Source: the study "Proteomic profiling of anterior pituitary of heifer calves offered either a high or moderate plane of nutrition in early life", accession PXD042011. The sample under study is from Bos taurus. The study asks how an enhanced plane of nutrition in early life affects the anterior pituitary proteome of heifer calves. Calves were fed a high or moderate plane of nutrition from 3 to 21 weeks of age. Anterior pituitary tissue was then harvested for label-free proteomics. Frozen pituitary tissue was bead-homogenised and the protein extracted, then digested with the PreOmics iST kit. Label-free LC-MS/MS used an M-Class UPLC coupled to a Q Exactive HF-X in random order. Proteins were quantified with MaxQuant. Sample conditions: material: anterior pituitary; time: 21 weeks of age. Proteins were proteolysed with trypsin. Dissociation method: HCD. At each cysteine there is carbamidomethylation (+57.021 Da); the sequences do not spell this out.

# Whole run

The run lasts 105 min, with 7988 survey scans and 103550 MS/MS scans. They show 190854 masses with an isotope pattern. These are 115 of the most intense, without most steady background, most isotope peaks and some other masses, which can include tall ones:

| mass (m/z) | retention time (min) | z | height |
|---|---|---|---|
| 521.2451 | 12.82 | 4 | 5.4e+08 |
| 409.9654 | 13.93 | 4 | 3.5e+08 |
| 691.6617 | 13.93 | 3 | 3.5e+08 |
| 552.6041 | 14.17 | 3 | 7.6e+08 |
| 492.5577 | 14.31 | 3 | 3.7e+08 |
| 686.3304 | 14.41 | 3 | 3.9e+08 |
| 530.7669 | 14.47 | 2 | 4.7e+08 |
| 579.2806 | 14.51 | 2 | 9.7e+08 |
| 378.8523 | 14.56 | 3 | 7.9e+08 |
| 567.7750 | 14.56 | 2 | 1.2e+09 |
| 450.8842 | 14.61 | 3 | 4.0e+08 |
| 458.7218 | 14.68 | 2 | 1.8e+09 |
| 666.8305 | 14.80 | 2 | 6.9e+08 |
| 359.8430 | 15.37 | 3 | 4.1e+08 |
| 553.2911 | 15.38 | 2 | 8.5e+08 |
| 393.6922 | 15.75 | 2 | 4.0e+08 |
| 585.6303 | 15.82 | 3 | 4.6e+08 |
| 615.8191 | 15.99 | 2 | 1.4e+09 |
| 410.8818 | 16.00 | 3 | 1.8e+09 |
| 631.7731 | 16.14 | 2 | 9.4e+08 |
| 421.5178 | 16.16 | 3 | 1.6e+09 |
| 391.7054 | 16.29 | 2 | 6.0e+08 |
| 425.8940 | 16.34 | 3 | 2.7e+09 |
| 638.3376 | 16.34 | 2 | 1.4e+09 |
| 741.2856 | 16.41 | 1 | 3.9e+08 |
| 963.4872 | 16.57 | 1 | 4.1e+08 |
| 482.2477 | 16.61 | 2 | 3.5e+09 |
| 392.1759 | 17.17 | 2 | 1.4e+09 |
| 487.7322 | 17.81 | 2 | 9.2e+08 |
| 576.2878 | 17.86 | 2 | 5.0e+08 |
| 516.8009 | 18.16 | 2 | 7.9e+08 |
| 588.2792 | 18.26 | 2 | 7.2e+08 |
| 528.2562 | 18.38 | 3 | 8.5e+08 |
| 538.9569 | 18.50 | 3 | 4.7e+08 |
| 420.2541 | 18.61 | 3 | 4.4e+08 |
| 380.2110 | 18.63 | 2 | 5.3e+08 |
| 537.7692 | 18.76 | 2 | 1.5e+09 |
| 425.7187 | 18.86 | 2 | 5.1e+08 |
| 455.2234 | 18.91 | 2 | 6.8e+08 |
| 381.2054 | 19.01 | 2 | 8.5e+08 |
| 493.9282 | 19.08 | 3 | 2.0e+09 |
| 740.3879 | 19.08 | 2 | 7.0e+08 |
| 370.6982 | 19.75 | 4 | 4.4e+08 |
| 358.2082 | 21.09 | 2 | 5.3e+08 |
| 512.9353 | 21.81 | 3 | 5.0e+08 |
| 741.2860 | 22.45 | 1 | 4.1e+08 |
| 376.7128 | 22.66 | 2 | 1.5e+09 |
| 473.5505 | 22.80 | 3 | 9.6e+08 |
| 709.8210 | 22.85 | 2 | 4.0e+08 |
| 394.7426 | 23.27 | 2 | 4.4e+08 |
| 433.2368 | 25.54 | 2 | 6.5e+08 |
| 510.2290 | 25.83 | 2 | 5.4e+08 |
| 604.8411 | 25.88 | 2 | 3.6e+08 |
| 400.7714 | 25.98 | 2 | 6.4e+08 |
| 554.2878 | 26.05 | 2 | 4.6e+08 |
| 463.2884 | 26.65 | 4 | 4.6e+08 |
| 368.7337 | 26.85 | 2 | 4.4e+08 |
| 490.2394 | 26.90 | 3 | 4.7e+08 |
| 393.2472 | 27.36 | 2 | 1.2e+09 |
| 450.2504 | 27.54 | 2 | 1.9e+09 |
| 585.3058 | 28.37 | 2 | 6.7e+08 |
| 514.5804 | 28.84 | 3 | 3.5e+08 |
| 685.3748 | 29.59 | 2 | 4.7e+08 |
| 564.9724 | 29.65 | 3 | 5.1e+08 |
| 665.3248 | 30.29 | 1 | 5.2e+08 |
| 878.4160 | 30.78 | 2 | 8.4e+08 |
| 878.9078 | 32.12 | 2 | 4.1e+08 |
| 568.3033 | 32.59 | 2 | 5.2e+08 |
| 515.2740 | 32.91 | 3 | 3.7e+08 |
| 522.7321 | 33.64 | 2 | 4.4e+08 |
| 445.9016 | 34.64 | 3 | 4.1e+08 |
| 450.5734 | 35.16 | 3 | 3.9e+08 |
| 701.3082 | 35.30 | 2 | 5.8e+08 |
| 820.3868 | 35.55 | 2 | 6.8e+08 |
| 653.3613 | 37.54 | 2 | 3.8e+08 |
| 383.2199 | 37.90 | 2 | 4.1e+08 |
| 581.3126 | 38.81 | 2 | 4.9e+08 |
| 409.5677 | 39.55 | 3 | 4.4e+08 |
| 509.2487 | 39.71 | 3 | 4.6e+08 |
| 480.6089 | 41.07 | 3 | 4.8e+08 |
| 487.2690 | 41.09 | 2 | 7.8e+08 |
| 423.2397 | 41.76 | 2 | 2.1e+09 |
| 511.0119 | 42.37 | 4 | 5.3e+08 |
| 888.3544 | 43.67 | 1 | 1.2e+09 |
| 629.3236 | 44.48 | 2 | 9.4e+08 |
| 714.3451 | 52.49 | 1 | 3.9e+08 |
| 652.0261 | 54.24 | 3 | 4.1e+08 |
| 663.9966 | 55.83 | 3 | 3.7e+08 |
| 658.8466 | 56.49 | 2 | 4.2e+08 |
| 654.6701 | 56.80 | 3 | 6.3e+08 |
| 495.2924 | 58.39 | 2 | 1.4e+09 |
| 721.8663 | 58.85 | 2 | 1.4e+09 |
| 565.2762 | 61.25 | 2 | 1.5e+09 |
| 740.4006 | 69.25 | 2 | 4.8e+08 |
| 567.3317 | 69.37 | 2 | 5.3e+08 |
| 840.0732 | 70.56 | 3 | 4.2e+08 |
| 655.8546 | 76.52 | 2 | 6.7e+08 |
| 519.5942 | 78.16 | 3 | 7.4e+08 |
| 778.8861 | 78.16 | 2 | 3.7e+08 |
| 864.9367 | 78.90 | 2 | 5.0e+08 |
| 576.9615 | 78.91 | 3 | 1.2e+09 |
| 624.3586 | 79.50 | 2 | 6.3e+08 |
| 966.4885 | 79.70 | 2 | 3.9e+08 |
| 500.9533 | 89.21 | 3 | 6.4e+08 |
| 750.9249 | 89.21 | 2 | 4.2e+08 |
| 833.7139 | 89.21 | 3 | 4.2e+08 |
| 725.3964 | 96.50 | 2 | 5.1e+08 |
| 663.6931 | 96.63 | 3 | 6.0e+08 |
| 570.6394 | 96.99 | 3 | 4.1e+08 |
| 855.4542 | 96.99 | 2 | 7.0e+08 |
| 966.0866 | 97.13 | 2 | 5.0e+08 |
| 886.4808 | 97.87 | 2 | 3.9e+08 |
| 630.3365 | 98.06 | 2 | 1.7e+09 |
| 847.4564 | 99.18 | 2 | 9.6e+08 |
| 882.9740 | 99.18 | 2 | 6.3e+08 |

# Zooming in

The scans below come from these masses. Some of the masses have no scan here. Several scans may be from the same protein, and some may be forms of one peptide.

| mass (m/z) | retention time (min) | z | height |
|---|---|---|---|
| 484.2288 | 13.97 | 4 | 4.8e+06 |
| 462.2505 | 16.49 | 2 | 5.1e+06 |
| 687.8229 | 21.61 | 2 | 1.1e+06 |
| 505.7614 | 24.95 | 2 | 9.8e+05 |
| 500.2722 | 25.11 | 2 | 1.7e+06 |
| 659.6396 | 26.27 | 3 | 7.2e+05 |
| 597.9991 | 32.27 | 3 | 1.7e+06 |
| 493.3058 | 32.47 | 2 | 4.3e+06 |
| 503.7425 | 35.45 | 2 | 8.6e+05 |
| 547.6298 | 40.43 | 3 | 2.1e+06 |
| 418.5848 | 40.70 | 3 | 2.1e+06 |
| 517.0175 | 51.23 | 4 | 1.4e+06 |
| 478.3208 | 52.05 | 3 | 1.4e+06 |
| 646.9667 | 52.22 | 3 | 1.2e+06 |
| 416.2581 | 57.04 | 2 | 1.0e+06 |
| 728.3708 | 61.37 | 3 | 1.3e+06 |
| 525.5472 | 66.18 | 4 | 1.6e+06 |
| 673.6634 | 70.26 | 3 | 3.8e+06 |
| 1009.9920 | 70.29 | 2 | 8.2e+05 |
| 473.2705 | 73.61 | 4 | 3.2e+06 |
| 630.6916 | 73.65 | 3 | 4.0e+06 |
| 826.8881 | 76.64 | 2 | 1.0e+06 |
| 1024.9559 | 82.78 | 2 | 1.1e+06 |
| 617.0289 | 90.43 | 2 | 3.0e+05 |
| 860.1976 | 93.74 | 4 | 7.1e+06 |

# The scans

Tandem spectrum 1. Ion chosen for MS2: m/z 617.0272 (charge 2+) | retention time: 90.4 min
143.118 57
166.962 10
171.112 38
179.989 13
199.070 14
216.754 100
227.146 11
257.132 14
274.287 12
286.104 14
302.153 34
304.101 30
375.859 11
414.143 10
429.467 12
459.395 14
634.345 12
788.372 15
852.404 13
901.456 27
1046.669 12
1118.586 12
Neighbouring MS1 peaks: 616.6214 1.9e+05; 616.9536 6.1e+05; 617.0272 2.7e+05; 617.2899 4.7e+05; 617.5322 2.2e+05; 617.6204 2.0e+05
Candidate: unassigned

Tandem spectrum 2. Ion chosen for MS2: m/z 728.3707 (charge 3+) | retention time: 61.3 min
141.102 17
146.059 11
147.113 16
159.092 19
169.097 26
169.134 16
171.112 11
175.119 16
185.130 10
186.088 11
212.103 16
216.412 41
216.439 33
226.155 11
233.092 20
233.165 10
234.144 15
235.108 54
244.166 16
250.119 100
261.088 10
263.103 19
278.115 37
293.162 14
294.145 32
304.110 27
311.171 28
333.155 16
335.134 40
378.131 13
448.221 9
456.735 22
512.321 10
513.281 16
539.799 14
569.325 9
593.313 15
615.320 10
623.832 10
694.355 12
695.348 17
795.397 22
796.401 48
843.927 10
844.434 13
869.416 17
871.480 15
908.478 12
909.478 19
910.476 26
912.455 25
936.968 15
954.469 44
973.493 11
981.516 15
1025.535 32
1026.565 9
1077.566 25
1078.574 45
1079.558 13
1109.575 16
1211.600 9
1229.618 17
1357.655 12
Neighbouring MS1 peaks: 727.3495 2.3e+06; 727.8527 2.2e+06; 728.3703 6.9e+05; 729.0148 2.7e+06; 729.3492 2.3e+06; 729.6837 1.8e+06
Candidate: NPVWYQALTHGLNEEQRK
Probability: 0.70
Also possible: another sequence or form (0.30)
Source protein: Importin 7 (IPO7, E1BGE5), if the peptide is right
Matched peaks: 954.469 (b8-H2O); 294.145 (b3-NH3); 311.171 (b3); 159.092 (imm W); 212.103 (b2); 147.113 (y1); 936.968 (y15^2); 293.162 (b3-H2O); 844.434 (y14^2 isotope); 973.493 (y8); 843.927 (y14^2); 1211.600 (y10)

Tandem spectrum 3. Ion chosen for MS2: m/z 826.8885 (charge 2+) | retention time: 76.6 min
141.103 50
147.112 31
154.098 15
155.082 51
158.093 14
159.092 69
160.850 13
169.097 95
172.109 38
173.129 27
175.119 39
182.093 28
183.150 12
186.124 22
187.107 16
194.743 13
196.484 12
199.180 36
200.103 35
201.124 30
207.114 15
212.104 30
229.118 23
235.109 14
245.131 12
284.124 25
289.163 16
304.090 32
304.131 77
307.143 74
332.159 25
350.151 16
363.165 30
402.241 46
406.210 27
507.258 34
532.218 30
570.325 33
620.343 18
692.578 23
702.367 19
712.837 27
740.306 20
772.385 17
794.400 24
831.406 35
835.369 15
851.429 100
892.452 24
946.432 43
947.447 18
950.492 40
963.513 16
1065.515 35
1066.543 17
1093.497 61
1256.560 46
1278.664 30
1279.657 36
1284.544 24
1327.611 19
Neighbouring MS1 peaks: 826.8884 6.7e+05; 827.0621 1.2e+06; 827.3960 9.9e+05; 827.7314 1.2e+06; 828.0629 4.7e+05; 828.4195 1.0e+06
Candidate: IDPAYFDENWLNR
Probability: 0.99
Source protein: Hook microtubule tethering protein 3 (HOOK3, A0A3Q1LTM2)
Matched peaks: 159.092 (imm W); 1093.497 (y8); 1256.560 (y9); 402.241 (y3); 946.432 (y7); 175.119 (y1); 831.406 (y6); 201.124 (a2); 712.837 (y11^2); 332.159 (internal-PAY); 284.124 (internal-DPA); 229.118 (b2); 702.367 (y5); 1327.611 (y10); 289.163 (y2); 158.093 (y1-NH3)
Probable second peptide in the scan: QAYWQIHMDQLDVGSSLTVCK/3 at m/z 827.06, with 147.112 (y1); 200.103 (b2); 307.143 (y2); 363.165 (b3); 406.210 (y3); 507.258 (y4); 620.343 (y5); 794.400 (y7); 851.429 (y8); 950.492 (y9); 1065.515 (y10)

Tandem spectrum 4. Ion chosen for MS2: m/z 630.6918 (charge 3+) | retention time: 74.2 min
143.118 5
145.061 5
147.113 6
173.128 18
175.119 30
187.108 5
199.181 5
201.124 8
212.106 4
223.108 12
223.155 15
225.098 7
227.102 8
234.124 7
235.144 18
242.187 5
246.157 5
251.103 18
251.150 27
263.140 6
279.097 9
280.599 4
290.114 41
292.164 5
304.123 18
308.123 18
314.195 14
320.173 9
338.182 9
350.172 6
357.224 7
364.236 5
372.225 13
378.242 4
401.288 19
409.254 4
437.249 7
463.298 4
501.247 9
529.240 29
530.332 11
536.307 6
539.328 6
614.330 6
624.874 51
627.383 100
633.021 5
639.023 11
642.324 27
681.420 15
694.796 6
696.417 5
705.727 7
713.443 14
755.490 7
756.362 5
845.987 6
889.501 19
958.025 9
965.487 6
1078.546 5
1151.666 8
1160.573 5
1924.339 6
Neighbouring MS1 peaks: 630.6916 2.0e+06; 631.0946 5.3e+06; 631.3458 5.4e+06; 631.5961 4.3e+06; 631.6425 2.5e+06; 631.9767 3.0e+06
Candidate: DYLHLPPEIVPATLRR
Probability: 0.90
Source protein: Small ribosomal subunit protein eS10 (RPS10, Q3T0F4)
Matched peaks: 624.874 (y11^2); 175.119 (y1); 529.240 (b4); 642.324 (b5); 251.103 (a2); 681.420 (y12^2); 314.195 (y2-NH3); 713.443 (y6); 279.097 (b2); 501.247 (a4); 357.224 (y6^2); 539.328 (internal-PATLR); 536.307 (internal-PPEIV); 614.330 (a5); 364.236 (internal-LHL); 696.417 (y6-NH3); 463.298 (y8^2)
Probable second peptide in the scan: GSYVSIHSSGFRDFLLKPELLR/4 at m/z 631.09, with 145.061 (b2); 308.123 (b3); 401.288 (y3); 530.332 (y4); 627.383 (y5)

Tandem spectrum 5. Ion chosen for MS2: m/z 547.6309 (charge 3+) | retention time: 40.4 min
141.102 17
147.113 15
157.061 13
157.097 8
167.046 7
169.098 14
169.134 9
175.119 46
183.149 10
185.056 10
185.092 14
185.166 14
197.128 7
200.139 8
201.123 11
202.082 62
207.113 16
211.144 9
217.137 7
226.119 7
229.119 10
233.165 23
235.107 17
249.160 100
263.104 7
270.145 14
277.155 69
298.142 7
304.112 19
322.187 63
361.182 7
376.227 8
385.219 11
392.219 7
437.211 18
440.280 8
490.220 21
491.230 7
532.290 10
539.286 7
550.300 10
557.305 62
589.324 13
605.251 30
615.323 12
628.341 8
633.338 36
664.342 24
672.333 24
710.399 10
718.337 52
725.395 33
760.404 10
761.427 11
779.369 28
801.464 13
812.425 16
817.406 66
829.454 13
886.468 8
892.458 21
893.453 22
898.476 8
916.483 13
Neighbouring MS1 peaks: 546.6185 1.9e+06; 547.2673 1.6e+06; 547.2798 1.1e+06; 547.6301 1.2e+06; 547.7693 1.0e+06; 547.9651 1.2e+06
Candidate: RIDFTPVSPAPSPTR
Probability: 0.99
Source protein: PABIR family member 2 (PABIR2, A0A3Q1MJN7)
Matched peaks: 557.305 (y5); 175.119 (y1); 633.338 (b5); 725.395 (y7); 812.425 (y8); 829.454 (b7); 916.483 (b8); 801.464 (a7); 615.323 (b5-H2O); 385.219 (b3); 532.290 (b4); 628.341 (y6); 898.476 (b8-H2O)

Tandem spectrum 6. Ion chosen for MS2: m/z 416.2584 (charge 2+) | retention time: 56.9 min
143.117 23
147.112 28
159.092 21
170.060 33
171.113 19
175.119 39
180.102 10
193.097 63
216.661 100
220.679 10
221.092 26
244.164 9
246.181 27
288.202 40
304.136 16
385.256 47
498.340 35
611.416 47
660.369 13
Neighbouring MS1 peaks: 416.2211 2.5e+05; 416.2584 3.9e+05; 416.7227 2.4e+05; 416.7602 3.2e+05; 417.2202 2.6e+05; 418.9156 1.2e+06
Candidate: GYLLPLR
Probability: 0.99
Source protein: Synaptotagmin-like protein 4 (SYTL4, A0A3Q1LN74)
Matched peaks: 193.097 (a2); 385.256 (y3); 611.416 (y5); 288.202 (y2); 175.119 (y1); 498.340 (y4); 221.092 (b2)

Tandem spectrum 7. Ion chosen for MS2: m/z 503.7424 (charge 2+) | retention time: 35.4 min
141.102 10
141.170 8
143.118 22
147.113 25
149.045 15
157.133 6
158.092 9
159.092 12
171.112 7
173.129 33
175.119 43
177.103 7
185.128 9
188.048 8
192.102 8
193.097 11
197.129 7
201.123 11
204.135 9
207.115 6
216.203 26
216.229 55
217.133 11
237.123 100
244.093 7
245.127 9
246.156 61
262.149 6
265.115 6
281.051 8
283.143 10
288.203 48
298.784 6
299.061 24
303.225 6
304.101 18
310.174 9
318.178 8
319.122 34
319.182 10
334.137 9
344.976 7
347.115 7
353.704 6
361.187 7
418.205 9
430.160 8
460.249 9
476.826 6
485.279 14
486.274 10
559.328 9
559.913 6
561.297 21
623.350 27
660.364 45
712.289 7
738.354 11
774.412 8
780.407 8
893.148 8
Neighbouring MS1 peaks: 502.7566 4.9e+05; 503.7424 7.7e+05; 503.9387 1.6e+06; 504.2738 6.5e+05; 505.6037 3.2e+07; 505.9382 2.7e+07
Candidate: CWTVVDAR
Probability: 0.99
Source protein: X-ray repair cross-complementing protein 5 (XRCC5, A0AAA9T9H6)
Matched peaks: 246.156 (y2); 660.364 (y6); 175.119 (y1); 319.122 (a2); 159.092 (imm W); 486.274 (internal-WTVV); 559.328 (y5); 158.092 (y1-NH3); 460.249 (y4); 430.160 (b3-H2O); 347.115 (b2); 361.187 (y3)

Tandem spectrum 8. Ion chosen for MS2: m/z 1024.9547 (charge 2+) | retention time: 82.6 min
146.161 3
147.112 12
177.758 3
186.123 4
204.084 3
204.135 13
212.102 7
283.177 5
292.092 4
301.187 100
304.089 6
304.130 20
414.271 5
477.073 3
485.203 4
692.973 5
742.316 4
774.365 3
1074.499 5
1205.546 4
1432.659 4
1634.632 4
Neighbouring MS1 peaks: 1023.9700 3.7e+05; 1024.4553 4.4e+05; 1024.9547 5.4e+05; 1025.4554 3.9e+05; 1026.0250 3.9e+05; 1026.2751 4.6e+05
Candidate: no reliable match

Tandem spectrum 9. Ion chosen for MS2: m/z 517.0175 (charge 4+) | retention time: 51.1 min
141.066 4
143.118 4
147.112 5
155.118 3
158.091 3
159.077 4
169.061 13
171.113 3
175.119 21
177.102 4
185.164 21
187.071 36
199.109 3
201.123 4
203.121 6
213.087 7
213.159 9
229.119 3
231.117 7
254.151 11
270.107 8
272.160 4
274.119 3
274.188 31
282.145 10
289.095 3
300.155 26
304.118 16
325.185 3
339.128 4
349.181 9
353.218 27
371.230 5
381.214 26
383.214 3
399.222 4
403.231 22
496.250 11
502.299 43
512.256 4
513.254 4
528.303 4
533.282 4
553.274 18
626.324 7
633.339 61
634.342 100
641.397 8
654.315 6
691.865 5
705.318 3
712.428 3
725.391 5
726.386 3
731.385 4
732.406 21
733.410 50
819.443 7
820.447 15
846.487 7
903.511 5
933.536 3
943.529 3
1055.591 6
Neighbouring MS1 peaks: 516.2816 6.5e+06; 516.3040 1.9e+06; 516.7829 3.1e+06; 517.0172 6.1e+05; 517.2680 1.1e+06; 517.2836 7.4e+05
Candidate: KREPLNFGIPDGSTGFSSR
Probability: 0.90
Source protein: Receptor-binding cancer antigen expressed on SiSo cells (EBAG9, Q0P578)
Matched peaks: 634.342 (b11^2); 175.119 (y1); 553.274 (y5); 496.250 (y4); 349.181 (y3); 270.107 (internal-PDG); 654.315 (y6); 1055.591 (b9); 528.303 (b9^2); 158.091 (y1-NH3); 325.185 (internal-PLN)
Probable second peptide in the scan: EGLVMVEVR/2 at m/z 516.28, with 187.071 (b2); 274.188 (y2); 300.155 (b3); 399.222 (b4); 403.231 (y3); 502.299 (y4); 633.339 (y5); 732.406 (y6)

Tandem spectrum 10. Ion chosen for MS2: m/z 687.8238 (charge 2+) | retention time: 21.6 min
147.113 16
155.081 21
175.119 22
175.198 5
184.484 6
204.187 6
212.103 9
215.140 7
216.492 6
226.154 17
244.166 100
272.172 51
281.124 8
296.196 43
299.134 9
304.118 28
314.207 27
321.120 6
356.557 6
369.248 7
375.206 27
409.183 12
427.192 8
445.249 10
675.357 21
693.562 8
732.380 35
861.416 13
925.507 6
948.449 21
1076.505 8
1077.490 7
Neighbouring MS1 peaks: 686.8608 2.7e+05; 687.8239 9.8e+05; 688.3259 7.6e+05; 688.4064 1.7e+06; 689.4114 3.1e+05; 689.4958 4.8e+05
Candidate: GPGSGASEGPGGAFAR
Probability: 0.99
Source protein: WASH complex subunit 1 (WASHC1, A7Z063)
Matched peaks: 732.380 (y8); 175.119 (y1); 948.449 (y10); 155.081 (b2); 675.357 (y7); 861.416 (y9); 409.183 (b6-H2O); 299.134 (b4); 212.103 (b3); 1076.505 (y12); 281.124 (b4-H2O); 427.192 (b6)

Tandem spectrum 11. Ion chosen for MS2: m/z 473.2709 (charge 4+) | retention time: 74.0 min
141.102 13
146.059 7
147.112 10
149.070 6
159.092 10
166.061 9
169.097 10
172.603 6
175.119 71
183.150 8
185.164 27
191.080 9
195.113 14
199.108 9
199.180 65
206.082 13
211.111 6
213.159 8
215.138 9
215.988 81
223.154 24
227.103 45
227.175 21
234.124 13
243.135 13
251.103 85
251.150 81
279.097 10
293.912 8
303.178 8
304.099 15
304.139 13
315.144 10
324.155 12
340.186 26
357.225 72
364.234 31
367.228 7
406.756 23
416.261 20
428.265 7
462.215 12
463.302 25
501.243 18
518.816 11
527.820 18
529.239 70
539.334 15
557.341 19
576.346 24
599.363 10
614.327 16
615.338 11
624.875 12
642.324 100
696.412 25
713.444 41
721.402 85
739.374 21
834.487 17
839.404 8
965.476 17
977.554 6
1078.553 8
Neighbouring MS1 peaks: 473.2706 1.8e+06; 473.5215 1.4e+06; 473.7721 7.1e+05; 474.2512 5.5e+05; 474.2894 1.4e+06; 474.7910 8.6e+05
The same neutral mass as scan 4, at another charge and at about the same time. The peaks in common include that scan's b2, b4, b5, y1, y6, y6^2, y8^2 and y11^2.
Candidate: DYLHLPPEIVPATLRR
Probability: 0.99
Source protein: Small ribosomal subunit protein eS10 (RPS10, Q3T0F4)
Matched peaks: 642.324 (b5); 251.103 (a2); 251.150 (internal-LH); 357.225 (y6^2); 175.119 (y1); 529.239 (b4); 227.103 (internal-PE); 713.444 (y6); 364.234 (internal-LHL); 185.164 (internal-IV-CO); 340.186 (internal-PEI); 696.412 (y6-NH3); 463.302 (y8^2); 223.154 (internal-LH-CO); 576.346 (y10^2); 406.756 (y7^2); 739.374 (b6); 527.820 (y9^2); 501.243 (a4); 965.476 (b8); 614.327 (a5); 195.113 (internal-PP); 243.135 (internal-EI); 141.102 (internal-PA-CO); 624.875 (y11^2); 324.155 (internal-PPE); 518.816 (y9-H2O^2); 279.097 (b2); 599.363 (y5-NH3); 169.097 (internal-PA); 215.138 (internal-TL); 199.108 (internal-PE-CO); 213.159 (internal-IV); 1078.553 (b9)

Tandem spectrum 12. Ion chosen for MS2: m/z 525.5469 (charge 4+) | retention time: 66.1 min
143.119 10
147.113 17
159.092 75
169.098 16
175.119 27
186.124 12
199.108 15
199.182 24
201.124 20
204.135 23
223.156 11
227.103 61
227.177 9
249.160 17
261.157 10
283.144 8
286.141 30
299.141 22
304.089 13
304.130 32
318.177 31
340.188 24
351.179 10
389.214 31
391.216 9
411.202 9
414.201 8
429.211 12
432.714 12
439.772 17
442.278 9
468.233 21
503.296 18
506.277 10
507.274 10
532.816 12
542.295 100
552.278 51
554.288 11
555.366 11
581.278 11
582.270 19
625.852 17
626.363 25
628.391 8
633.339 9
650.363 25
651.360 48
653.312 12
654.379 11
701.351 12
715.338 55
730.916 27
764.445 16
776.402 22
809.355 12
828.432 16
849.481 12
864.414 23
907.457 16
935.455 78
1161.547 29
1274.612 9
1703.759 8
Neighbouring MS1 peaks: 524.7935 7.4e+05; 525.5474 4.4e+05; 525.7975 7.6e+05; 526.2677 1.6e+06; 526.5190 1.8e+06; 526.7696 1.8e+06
Candidate: KQGDLPPLWWHIVTRPR
Probability: 0.99
Source protein: NADH dehydrogenase [ubiquinone] 1 beta subcomplex subunit 9 (NDUFB9, Q02369)
Matched peaks: 542.295 (b5); 159.092 (imm W); 286.141 (internal-GDL); 730.916 (y11^2); 175.119 (y1); 439.772 (y7^2); 625.852 (y9^2); 849.481 (b8); 429.211 (b4); 532.816 (y8^2); 411.202 (b4-H2O); 414.201 (internal-QGDL); 628.391 (y5)

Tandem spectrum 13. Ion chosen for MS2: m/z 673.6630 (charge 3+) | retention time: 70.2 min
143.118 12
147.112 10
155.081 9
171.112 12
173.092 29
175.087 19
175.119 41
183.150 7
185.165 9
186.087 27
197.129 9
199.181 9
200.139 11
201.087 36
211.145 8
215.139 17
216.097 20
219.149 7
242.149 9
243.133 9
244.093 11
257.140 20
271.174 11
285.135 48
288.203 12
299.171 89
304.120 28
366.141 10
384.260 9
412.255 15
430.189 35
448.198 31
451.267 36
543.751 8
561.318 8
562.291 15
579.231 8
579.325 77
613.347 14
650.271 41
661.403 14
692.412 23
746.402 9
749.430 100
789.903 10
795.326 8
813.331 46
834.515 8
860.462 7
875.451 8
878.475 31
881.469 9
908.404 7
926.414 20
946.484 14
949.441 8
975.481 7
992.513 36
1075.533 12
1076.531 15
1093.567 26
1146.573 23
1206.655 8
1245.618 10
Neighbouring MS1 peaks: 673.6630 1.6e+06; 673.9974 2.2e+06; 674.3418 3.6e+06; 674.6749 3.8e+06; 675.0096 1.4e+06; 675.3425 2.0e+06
Candidate: HFYW[+15.9949]YLTNEGIQYLR
Probability: 0.90
Source protein: Small ribosomal subunit protein eS10 (RPS10, Q3T0F4)
Matched peaks: 749.430 (y6); 299.171 (internal-GIQ); 579.325 (y4); 285.135 (b2); 813.331 (b5); 650.271 (b4); 175.119 (y1); 451.267 (y3); 992.513 (y8); 430.189 (b3-H2O); 448.198 (b3); 878.475 (y7); 1093.567 (y9); 692.412 (y5); 257.140 (a2); 216.097 (internal-TN); 926.414 (b6); 215.139 (internal-LT); 1076.531 (y9-NH3); 562.291 (y4-NH3); 288.203 (y2); 171.112 (internal-GI); 143.118 (internal-GI-CO); 271.174 (y2-NH3); 244.093 (internal-NE); 197.129 (internal-LT-H2O); 242.149 (internal-IQ); 795.326 (b5-H2O); 561.318 (y4-H2O); 1206.655 (y10); 975.481 (y8-NH3); 860.462 (y7-H2O); 908.404 (b6-H2O)

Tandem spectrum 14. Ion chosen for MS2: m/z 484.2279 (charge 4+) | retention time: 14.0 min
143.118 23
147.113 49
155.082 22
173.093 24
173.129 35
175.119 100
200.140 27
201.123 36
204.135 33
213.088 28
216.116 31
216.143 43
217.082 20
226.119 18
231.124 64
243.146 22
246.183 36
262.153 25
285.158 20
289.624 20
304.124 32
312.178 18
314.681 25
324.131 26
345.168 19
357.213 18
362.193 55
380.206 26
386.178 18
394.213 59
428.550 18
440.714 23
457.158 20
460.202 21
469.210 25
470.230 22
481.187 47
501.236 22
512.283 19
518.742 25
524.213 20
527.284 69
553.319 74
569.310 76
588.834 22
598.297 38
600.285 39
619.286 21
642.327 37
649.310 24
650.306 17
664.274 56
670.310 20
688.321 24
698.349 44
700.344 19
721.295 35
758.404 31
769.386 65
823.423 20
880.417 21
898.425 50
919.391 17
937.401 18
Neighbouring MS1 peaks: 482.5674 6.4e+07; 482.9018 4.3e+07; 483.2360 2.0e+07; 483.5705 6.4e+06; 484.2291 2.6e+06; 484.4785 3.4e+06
Candidate: NKHPDEDTVEAEGHEVK
Probability: 0.99
Source protein: Protein phosphatase 4 regulatory subunit 2 (PPP4R2, F1N3Z8)
Matched peaks: 569.310 (y5); 769.386 (y7); 362.193 (b3-H2O); 898.425 (y8); 147.113 (y1); 698.349 (y6); 246.183 (y2); 324.131 (internal-EGH); 380.206 (b3); 469.210 (b8^2); 518.742 (b9^2); 440.714 (y8-H2O^2); 243.146 (b2); 880.417 (y8-H2O); 460.202 (b8-H2O^2); 457.158 (internal-PDED); 285.158 (y5^2); 512.283 (y4); 357.213 (y3-H2O); 226.119 (b2-NH3); 937.401 (b8); 919.391 (b8-H2O)

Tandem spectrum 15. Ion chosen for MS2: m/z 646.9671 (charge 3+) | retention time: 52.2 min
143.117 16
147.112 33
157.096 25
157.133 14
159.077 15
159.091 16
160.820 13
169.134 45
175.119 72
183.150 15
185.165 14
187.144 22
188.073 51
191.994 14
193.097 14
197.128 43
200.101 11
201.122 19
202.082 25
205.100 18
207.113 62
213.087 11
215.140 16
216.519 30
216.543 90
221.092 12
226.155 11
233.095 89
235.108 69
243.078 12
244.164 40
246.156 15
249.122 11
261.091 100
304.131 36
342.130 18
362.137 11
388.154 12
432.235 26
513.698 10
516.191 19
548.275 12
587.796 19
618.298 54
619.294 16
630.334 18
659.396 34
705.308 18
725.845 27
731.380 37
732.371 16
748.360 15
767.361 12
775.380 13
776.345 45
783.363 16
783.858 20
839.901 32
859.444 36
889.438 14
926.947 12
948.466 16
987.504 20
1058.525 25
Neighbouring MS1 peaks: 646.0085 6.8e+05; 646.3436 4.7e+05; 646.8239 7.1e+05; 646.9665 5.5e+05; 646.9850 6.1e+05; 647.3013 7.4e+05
Candidate: MELDFEPDTSDGGTLRR
Probability: 0.90
Source protein: PABIR family member 2 (PABIR2, A0A3Q1MJN7)
Matched peaks: 261.091 (b2); 233.095 (a2); 175.119 (y1); 659.396 (y6); 839.901 (y15^2); 725.845 (y13^2); 783.858 (y14^2 isotope); 516.191 (internal-PDTSD); 587.796 (y11^2); 342.130 (internal-EPD); 783.363 (y14^2); 243.078 (b2-H2O)

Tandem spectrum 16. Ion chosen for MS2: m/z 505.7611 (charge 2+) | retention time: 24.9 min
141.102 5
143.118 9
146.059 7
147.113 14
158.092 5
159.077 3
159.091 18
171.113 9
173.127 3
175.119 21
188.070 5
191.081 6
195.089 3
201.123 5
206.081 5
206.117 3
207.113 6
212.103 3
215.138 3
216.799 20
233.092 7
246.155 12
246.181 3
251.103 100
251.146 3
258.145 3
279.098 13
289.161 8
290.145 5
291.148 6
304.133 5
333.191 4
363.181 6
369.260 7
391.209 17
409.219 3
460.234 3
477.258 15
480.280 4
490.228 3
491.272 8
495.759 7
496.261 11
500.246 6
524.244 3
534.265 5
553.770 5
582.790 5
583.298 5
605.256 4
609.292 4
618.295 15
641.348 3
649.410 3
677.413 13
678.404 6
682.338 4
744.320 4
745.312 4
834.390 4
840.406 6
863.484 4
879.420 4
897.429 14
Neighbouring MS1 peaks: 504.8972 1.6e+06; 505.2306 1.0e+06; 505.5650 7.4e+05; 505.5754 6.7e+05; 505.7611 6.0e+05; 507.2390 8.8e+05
Candidate: LGGTSDSFVK
Probability: 0.90
Source protein: Synaptotagmin-like protein 4 (SYTL4, A0A3Q1LN74)
Matched peaks: 897.429 (y9); 147.113 (y1); 171.113 (b2); 143.118 (a2); 840.406 (y8); 682.338 (y6); 879.420 (y9-H2O); 480.280 (y4); 246.181 (y2)

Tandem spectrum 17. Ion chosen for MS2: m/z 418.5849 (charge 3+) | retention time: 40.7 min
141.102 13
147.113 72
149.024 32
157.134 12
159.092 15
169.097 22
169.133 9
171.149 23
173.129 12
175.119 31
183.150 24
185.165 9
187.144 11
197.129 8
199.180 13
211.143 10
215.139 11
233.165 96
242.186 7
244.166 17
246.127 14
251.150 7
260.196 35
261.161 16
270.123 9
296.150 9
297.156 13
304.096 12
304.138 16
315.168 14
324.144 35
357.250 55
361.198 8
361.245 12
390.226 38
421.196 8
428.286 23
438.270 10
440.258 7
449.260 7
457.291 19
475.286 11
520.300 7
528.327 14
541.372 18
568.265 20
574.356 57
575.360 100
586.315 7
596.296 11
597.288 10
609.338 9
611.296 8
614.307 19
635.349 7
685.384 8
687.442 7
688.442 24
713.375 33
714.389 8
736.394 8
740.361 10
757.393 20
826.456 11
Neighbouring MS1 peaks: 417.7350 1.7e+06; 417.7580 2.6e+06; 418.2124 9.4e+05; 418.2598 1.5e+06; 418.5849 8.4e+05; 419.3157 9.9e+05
Candidate: CIRPSVLAPLK
Probability: 0.99
Source protein: PABIR family member 2 (PABIR2, A0A3Q1MJN7)
Matched peaks: 147.113 (y1); 357.250 (y3); 260.196 (y2); 713.375 (b6); 428.286 (y4); 614.307 (b5); 541.372 (y5); 246.127 (a2); 596.296 (b5-H2O); 826.456 (b7); 597.288 (b5-NH3); 685.384 (a6); 242.186 (y2-H2O); 586.315 (a5); 440.258 (internal-RPSV)

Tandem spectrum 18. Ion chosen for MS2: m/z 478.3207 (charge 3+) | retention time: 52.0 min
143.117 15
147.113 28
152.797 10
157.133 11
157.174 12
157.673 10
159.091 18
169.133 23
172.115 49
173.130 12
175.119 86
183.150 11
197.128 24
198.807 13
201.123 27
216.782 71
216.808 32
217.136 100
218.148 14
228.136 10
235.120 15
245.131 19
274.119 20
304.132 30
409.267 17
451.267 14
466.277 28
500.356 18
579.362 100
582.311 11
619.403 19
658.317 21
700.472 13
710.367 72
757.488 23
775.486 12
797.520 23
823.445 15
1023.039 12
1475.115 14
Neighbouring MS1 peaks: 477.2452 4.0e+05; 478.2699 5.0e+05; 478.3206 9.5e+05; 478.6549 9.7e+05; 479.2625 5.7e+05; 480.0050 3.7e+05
Candidate: RLRPLPTVIVIR
Probability: 0.90
Source protein: DIRAS family GTPase 3 (DIRAS3, Q3ZBQ6)
Matched peaks: 175.119 (y1); 797.520 (y7); 619.403 (b5-NH3); 500.356 (y4); 409.267 (b3-NH3); 700.472 (y6)

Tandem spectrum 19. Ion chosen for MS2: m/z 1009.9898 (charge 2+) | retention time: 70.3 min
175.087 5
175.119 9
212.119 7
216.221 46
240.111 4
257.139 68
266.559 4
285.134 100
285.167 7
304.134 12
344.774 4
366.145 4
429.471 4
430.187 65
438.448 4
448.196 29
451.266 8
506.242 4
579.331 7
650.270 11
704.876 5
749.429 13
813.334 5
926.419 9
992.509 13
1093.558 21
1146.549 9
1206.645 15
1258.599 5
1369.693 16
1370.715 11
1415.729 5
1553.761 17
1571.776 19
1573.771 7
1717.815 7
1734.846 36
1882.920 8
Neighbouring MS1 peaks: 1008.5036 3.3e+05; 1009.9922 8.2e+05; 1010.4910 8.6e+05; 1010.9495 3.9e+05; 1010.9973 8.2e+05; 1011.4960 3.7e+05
Same neutral mass as scan 13, in a different charge state and at about the same time. Shared peaks include scan 13's b5, b6, y1, y3, y6, y8, y9 and y10.
Candidate: HFYW[+15.9949]YLTNEGIQYLR
Probability: 0.90
Source protein: Small ribosomal subunit protein eS10 (RPS10, Q3T0F4)
Matched peaks: 285.134 (b2); 257.139 (a2); 430.187 (b3-H2O); 1734.846 (y13); 448.196 (b3); 1093.558 (y9); 1571.776 (y12); 1553.761 (y12-H2O); 1206.645 (y10); 749.429 (y6); 992.509 (y8); 650.270 (b4); 926.419 (b6); 175.119 (y1); 451.266 (y3); 1717.815 (y13-NH3); 813.334 (b5); 366.145 (internal-YW[+15.9949])

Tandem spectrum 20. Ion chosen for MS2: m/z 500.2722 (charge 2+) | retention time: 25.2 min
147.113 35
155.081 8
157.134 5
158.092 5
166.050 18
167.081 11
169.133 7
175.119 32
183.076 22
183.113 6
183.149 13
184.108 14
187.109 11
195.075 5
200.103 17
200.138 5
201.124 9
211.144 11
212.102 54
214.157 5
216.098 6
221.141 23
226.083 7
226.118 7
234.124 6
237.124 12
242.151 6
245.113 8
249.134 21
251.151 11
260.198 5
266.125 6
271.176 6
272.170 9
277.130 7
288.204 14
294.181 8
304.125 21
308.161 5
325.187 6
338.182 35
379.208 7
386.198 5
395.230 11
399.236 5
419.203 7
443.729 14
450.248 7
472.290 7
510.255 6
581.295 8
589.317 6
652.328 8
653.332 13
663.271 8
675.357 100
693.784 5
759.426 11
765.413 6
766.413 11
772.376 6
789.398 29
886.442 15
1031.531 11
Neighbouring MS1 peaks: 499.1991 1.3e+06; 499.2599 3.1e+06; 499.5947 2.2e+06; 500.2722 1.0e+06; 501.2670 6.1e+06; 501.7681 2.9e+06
Candidate: IPNPQFQR
Probability: 0.98
Source protein: X-ray repair cross-complementing protein 5 (XRCC5, A0AAA9T9H6)
Matched peaks: 675.357 (y5); 338.182 (y5^2); 175.119 (y1); 789.398 (y6); 443.729 (y7^2); 183.149 (a2); 211.144 (b2); 450.248 (y3); 325.187 (b3); 772.376 (y6-NH3); 158.092 (y1-NH3); 308.161 (b3-NH3)

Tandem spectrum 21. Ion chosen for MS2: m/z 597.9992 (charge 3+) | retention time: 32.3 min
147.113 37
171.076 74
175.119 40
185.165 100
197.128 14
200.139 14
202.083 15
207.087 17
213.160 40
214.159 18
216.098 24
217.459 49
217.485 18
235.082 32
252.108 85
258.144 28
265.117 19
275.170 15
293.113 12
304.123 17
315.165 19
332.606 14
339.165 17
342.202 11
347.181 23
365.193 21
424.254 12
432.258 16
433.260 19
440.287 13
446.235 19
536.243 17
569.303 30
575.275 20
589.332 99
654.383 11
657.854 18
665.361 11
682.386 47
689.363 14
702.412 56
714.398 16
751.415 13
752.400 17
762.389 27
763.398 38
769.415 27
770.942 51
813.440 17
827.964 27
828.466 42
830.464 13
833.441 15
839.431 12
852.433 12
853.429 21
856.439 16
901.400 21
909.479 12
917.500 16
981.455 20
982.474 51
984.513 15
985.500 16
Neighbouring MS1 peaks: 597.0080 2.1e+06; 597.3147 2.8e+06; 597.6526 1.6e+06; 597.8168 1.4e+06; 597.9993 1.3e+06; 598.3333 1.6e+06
Candidate: HNLLLSTSPNRIPSSR
Probability: 0.90
Source protein: PABIR family member 2 (PABIR2, A0A3Q1MJN7)
Matched peaks: 252.108 (b2); 770.942 (y14^2); 828.466 (y15^2 isotope); 175.119 (y1); 235.082 (b2-NH3); 827.964 (y15^2); 347.181 (b3-H2O); 365.193 (b3); 446.235 (y4); 657.854 (y12^2); 714.398 (y13^2); 665.361 (b12-NH3^2)

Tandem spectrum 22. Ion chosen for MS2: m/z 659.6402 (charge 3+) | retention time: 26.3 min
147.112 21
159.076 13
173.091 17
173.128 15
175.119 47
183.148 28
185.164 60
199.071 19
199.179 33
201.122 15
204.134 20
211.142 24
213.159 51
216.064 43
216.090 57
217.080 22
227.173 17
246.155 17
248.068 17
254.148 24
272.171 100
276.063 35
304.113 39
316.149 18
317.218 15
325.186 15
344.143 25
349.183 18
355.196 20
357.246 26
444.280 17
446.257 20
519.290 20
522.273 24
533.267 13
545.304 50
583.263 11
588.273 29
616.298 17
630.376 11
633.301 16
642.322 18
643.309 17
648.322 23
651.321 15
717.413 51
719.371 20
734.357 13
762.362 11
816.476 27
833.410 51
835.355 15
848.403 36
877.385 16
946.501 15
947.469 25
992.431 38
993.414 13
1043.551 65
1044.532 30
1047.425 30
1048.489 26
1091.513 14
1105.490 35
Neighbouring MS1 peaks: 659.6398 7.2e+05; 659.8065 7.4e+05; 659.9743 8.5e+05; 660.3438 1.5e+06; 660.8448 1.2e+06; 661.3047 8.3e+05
Candidate: NHSDSSTSESEVSSVSPIK
Probability: 0.90
Source protein: Protein phosphatase 4 regulatory subunit 2 (PPP4R2, F1N3Z8)
Matched peaks: 717.413 (y7); 816.476 (y8); 357.246 (y3); 147.112 (y1); 616.298 (y12-NH3^2); 444.280 (y4); 762.362 (y15^2); 630.376 (y6)

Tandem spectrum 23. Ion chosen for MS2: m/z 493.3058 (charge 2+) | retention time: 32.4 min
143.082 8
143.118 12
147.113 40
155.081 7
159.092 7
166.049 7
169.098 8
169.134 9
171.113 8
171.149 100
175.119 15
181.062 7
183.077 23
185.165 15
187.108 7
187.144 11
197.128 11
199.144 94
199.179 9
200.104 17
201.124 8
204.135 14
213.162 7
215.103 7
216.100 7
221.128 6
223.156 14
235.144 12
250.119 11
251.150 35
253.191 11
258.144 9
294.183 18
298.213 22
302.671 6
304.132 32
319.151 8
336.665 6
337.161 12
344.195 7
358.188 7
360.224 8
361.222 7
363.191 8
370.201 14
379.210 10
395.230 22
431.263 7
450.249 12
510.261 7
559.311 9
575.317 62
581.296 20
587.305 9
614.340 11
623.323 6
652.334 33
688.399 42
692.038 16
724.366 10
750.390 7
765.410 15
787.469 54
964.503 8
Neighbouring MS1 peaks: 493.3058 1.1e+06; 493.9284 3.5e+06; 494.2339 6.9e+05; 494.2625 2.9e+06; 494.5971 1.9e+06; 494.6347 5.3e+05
Candidate: VVVLGSAGVGK
Probability: 0.99
Source protein: DIRAS family GTPase 3 (DIRAS3, Q3ZBQ6)
Matched peaks: 171.149 (a2); 199.144 (b2); 575.317 (y7); 787.469 (y9); 688.399 (y8); 147.113 (y1); 298.213 (b3); 185.165 (internal-VL-CO); 204.135 (y2); 143.118 (internal-LG-CO); 258.144 (internal-LGS); 360.224 (y4); 171.113 (internal-LG); 431.263 (y5); 213.162 (internal-VL); 216.100 (internal-GSA); 187.108 (y2-NH3)
Probable second peptide in the scan: AQHLHQLAADTFK/3 at m/z 493.93, with 200.104 (b2); 294.183 (y2); 337.161 (b3); 395.230 (y3); 450.249 (b4); 510.261 (y4); 581.296 (y5); 587.305 (b5); 652.334 (y6)

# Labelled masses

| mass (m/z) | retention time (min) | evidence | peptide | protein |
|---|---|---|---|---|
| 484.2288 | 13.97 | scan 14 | NKHPDEDTVEAEGHEVK | PPP4R2 |
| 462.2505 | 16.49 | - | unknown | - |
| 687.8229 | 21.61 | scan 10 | GPGSGASEGPGGAFAR | WASHC1 |
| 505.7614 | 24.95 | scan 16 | LGGTSDSFVK | SYTL4 |
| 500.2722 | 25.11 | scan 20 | IPNPQFQR | XRCC5 |
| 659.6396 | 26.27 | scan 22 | NHSDSSTSESEVSSVSPIK | PPP4R2 |
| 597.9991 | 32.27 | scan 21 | HNLLLSTSPNRIPSSR | PABIR2 |
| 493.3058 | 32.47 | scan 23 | VVVLGSAGVGK | DIRAS3 |
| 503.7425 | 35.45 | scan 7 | CWTVVDAR | XRCC5 |
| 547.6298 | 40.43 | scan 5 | RIDFTPVSPAPSPTR | PABIR2 |
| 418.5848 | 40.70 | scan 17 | CIRPSVLAPLK | PABIR2 |
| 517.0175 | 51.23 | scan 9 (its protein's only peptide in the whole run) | KREPLNFGIPDGSTGFSSR | EBAG9 (rests on one peptide) |
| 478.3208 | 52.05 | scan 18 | RLRPLPTVIVIR | DIRAS3 |
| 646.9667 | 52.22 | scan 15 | MELDFEPDTSDGGTLRR | PABIR2 |
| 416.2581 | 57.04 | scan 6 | GYLLPLR | SYTL4 |
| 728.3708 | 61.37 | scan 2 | NPVWYQALTHGLNEEQRK (uncertain) | IPO7, if the peptide is right |
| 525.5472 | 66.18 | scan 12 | KQGDLPPLWWHIVTRPR | NDUFB9 |
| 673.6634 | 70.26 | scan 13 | HFYW[+15.9949]YLTNEGIQYLR | RPS10 |
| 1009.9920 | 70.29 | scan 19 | HFYW[+15.9949]YLTNEGIQYLR | RPS10 |
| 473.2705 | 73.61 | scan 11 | DYLHLPPEIVPATLRR | RPS10 |
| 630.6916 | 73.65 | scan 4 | DYLHLPPEIVPATLRR | RPS10 |
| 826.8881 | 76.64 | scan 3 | IDPAYFDENWLNR | HOOK3 |
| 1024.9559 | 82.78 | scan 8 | unknown | - |
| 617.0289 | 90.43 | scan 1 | unknown | - |
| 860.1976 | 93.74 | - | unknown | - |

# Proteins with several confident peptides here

- Scans 4, 11, 13 and 19: 2 peptides of Small ribosomal subunit protein eS10 (RPS10, Q3T0F4). These scans cover residues 66-96 of its 165 residues.
- Scans 5, 15, 17 and 21: 4 peptides of PABIR family member 2 (PABIR2, A0A3Q1MJN7). These scans cover residues 11-27, 62-77, 132-146 and 188-198 of its 302 residues.
- Scans 6 and 16: 2 peptides of Synaptotagmin-like protein 4 (SYTL4, A0A3Q1LN74). These scans cover residues 622-638 of its 750 residues.
- Scans 7 and 20: 2 peptides of X-ray repair cross-complementing protein 5 (XRCC5, A0AAA9T9H6). These scans cover residues 275-282 and 482-489 of its 783 residues.
- Scans 14 and 22: 2 peptides of Protein phosphatase 4 regulatory subunit 2 (PPP4R2, F1N3Z8). These scans cover residues 244-279 of its 447 residues.
- Scans 18 and 23: 2 peptides of DIRAS family GTPase 3 (DIRAS3, Q3ZBQ6). These scans cover residues 15-26 and 39-49 of its 233 residues.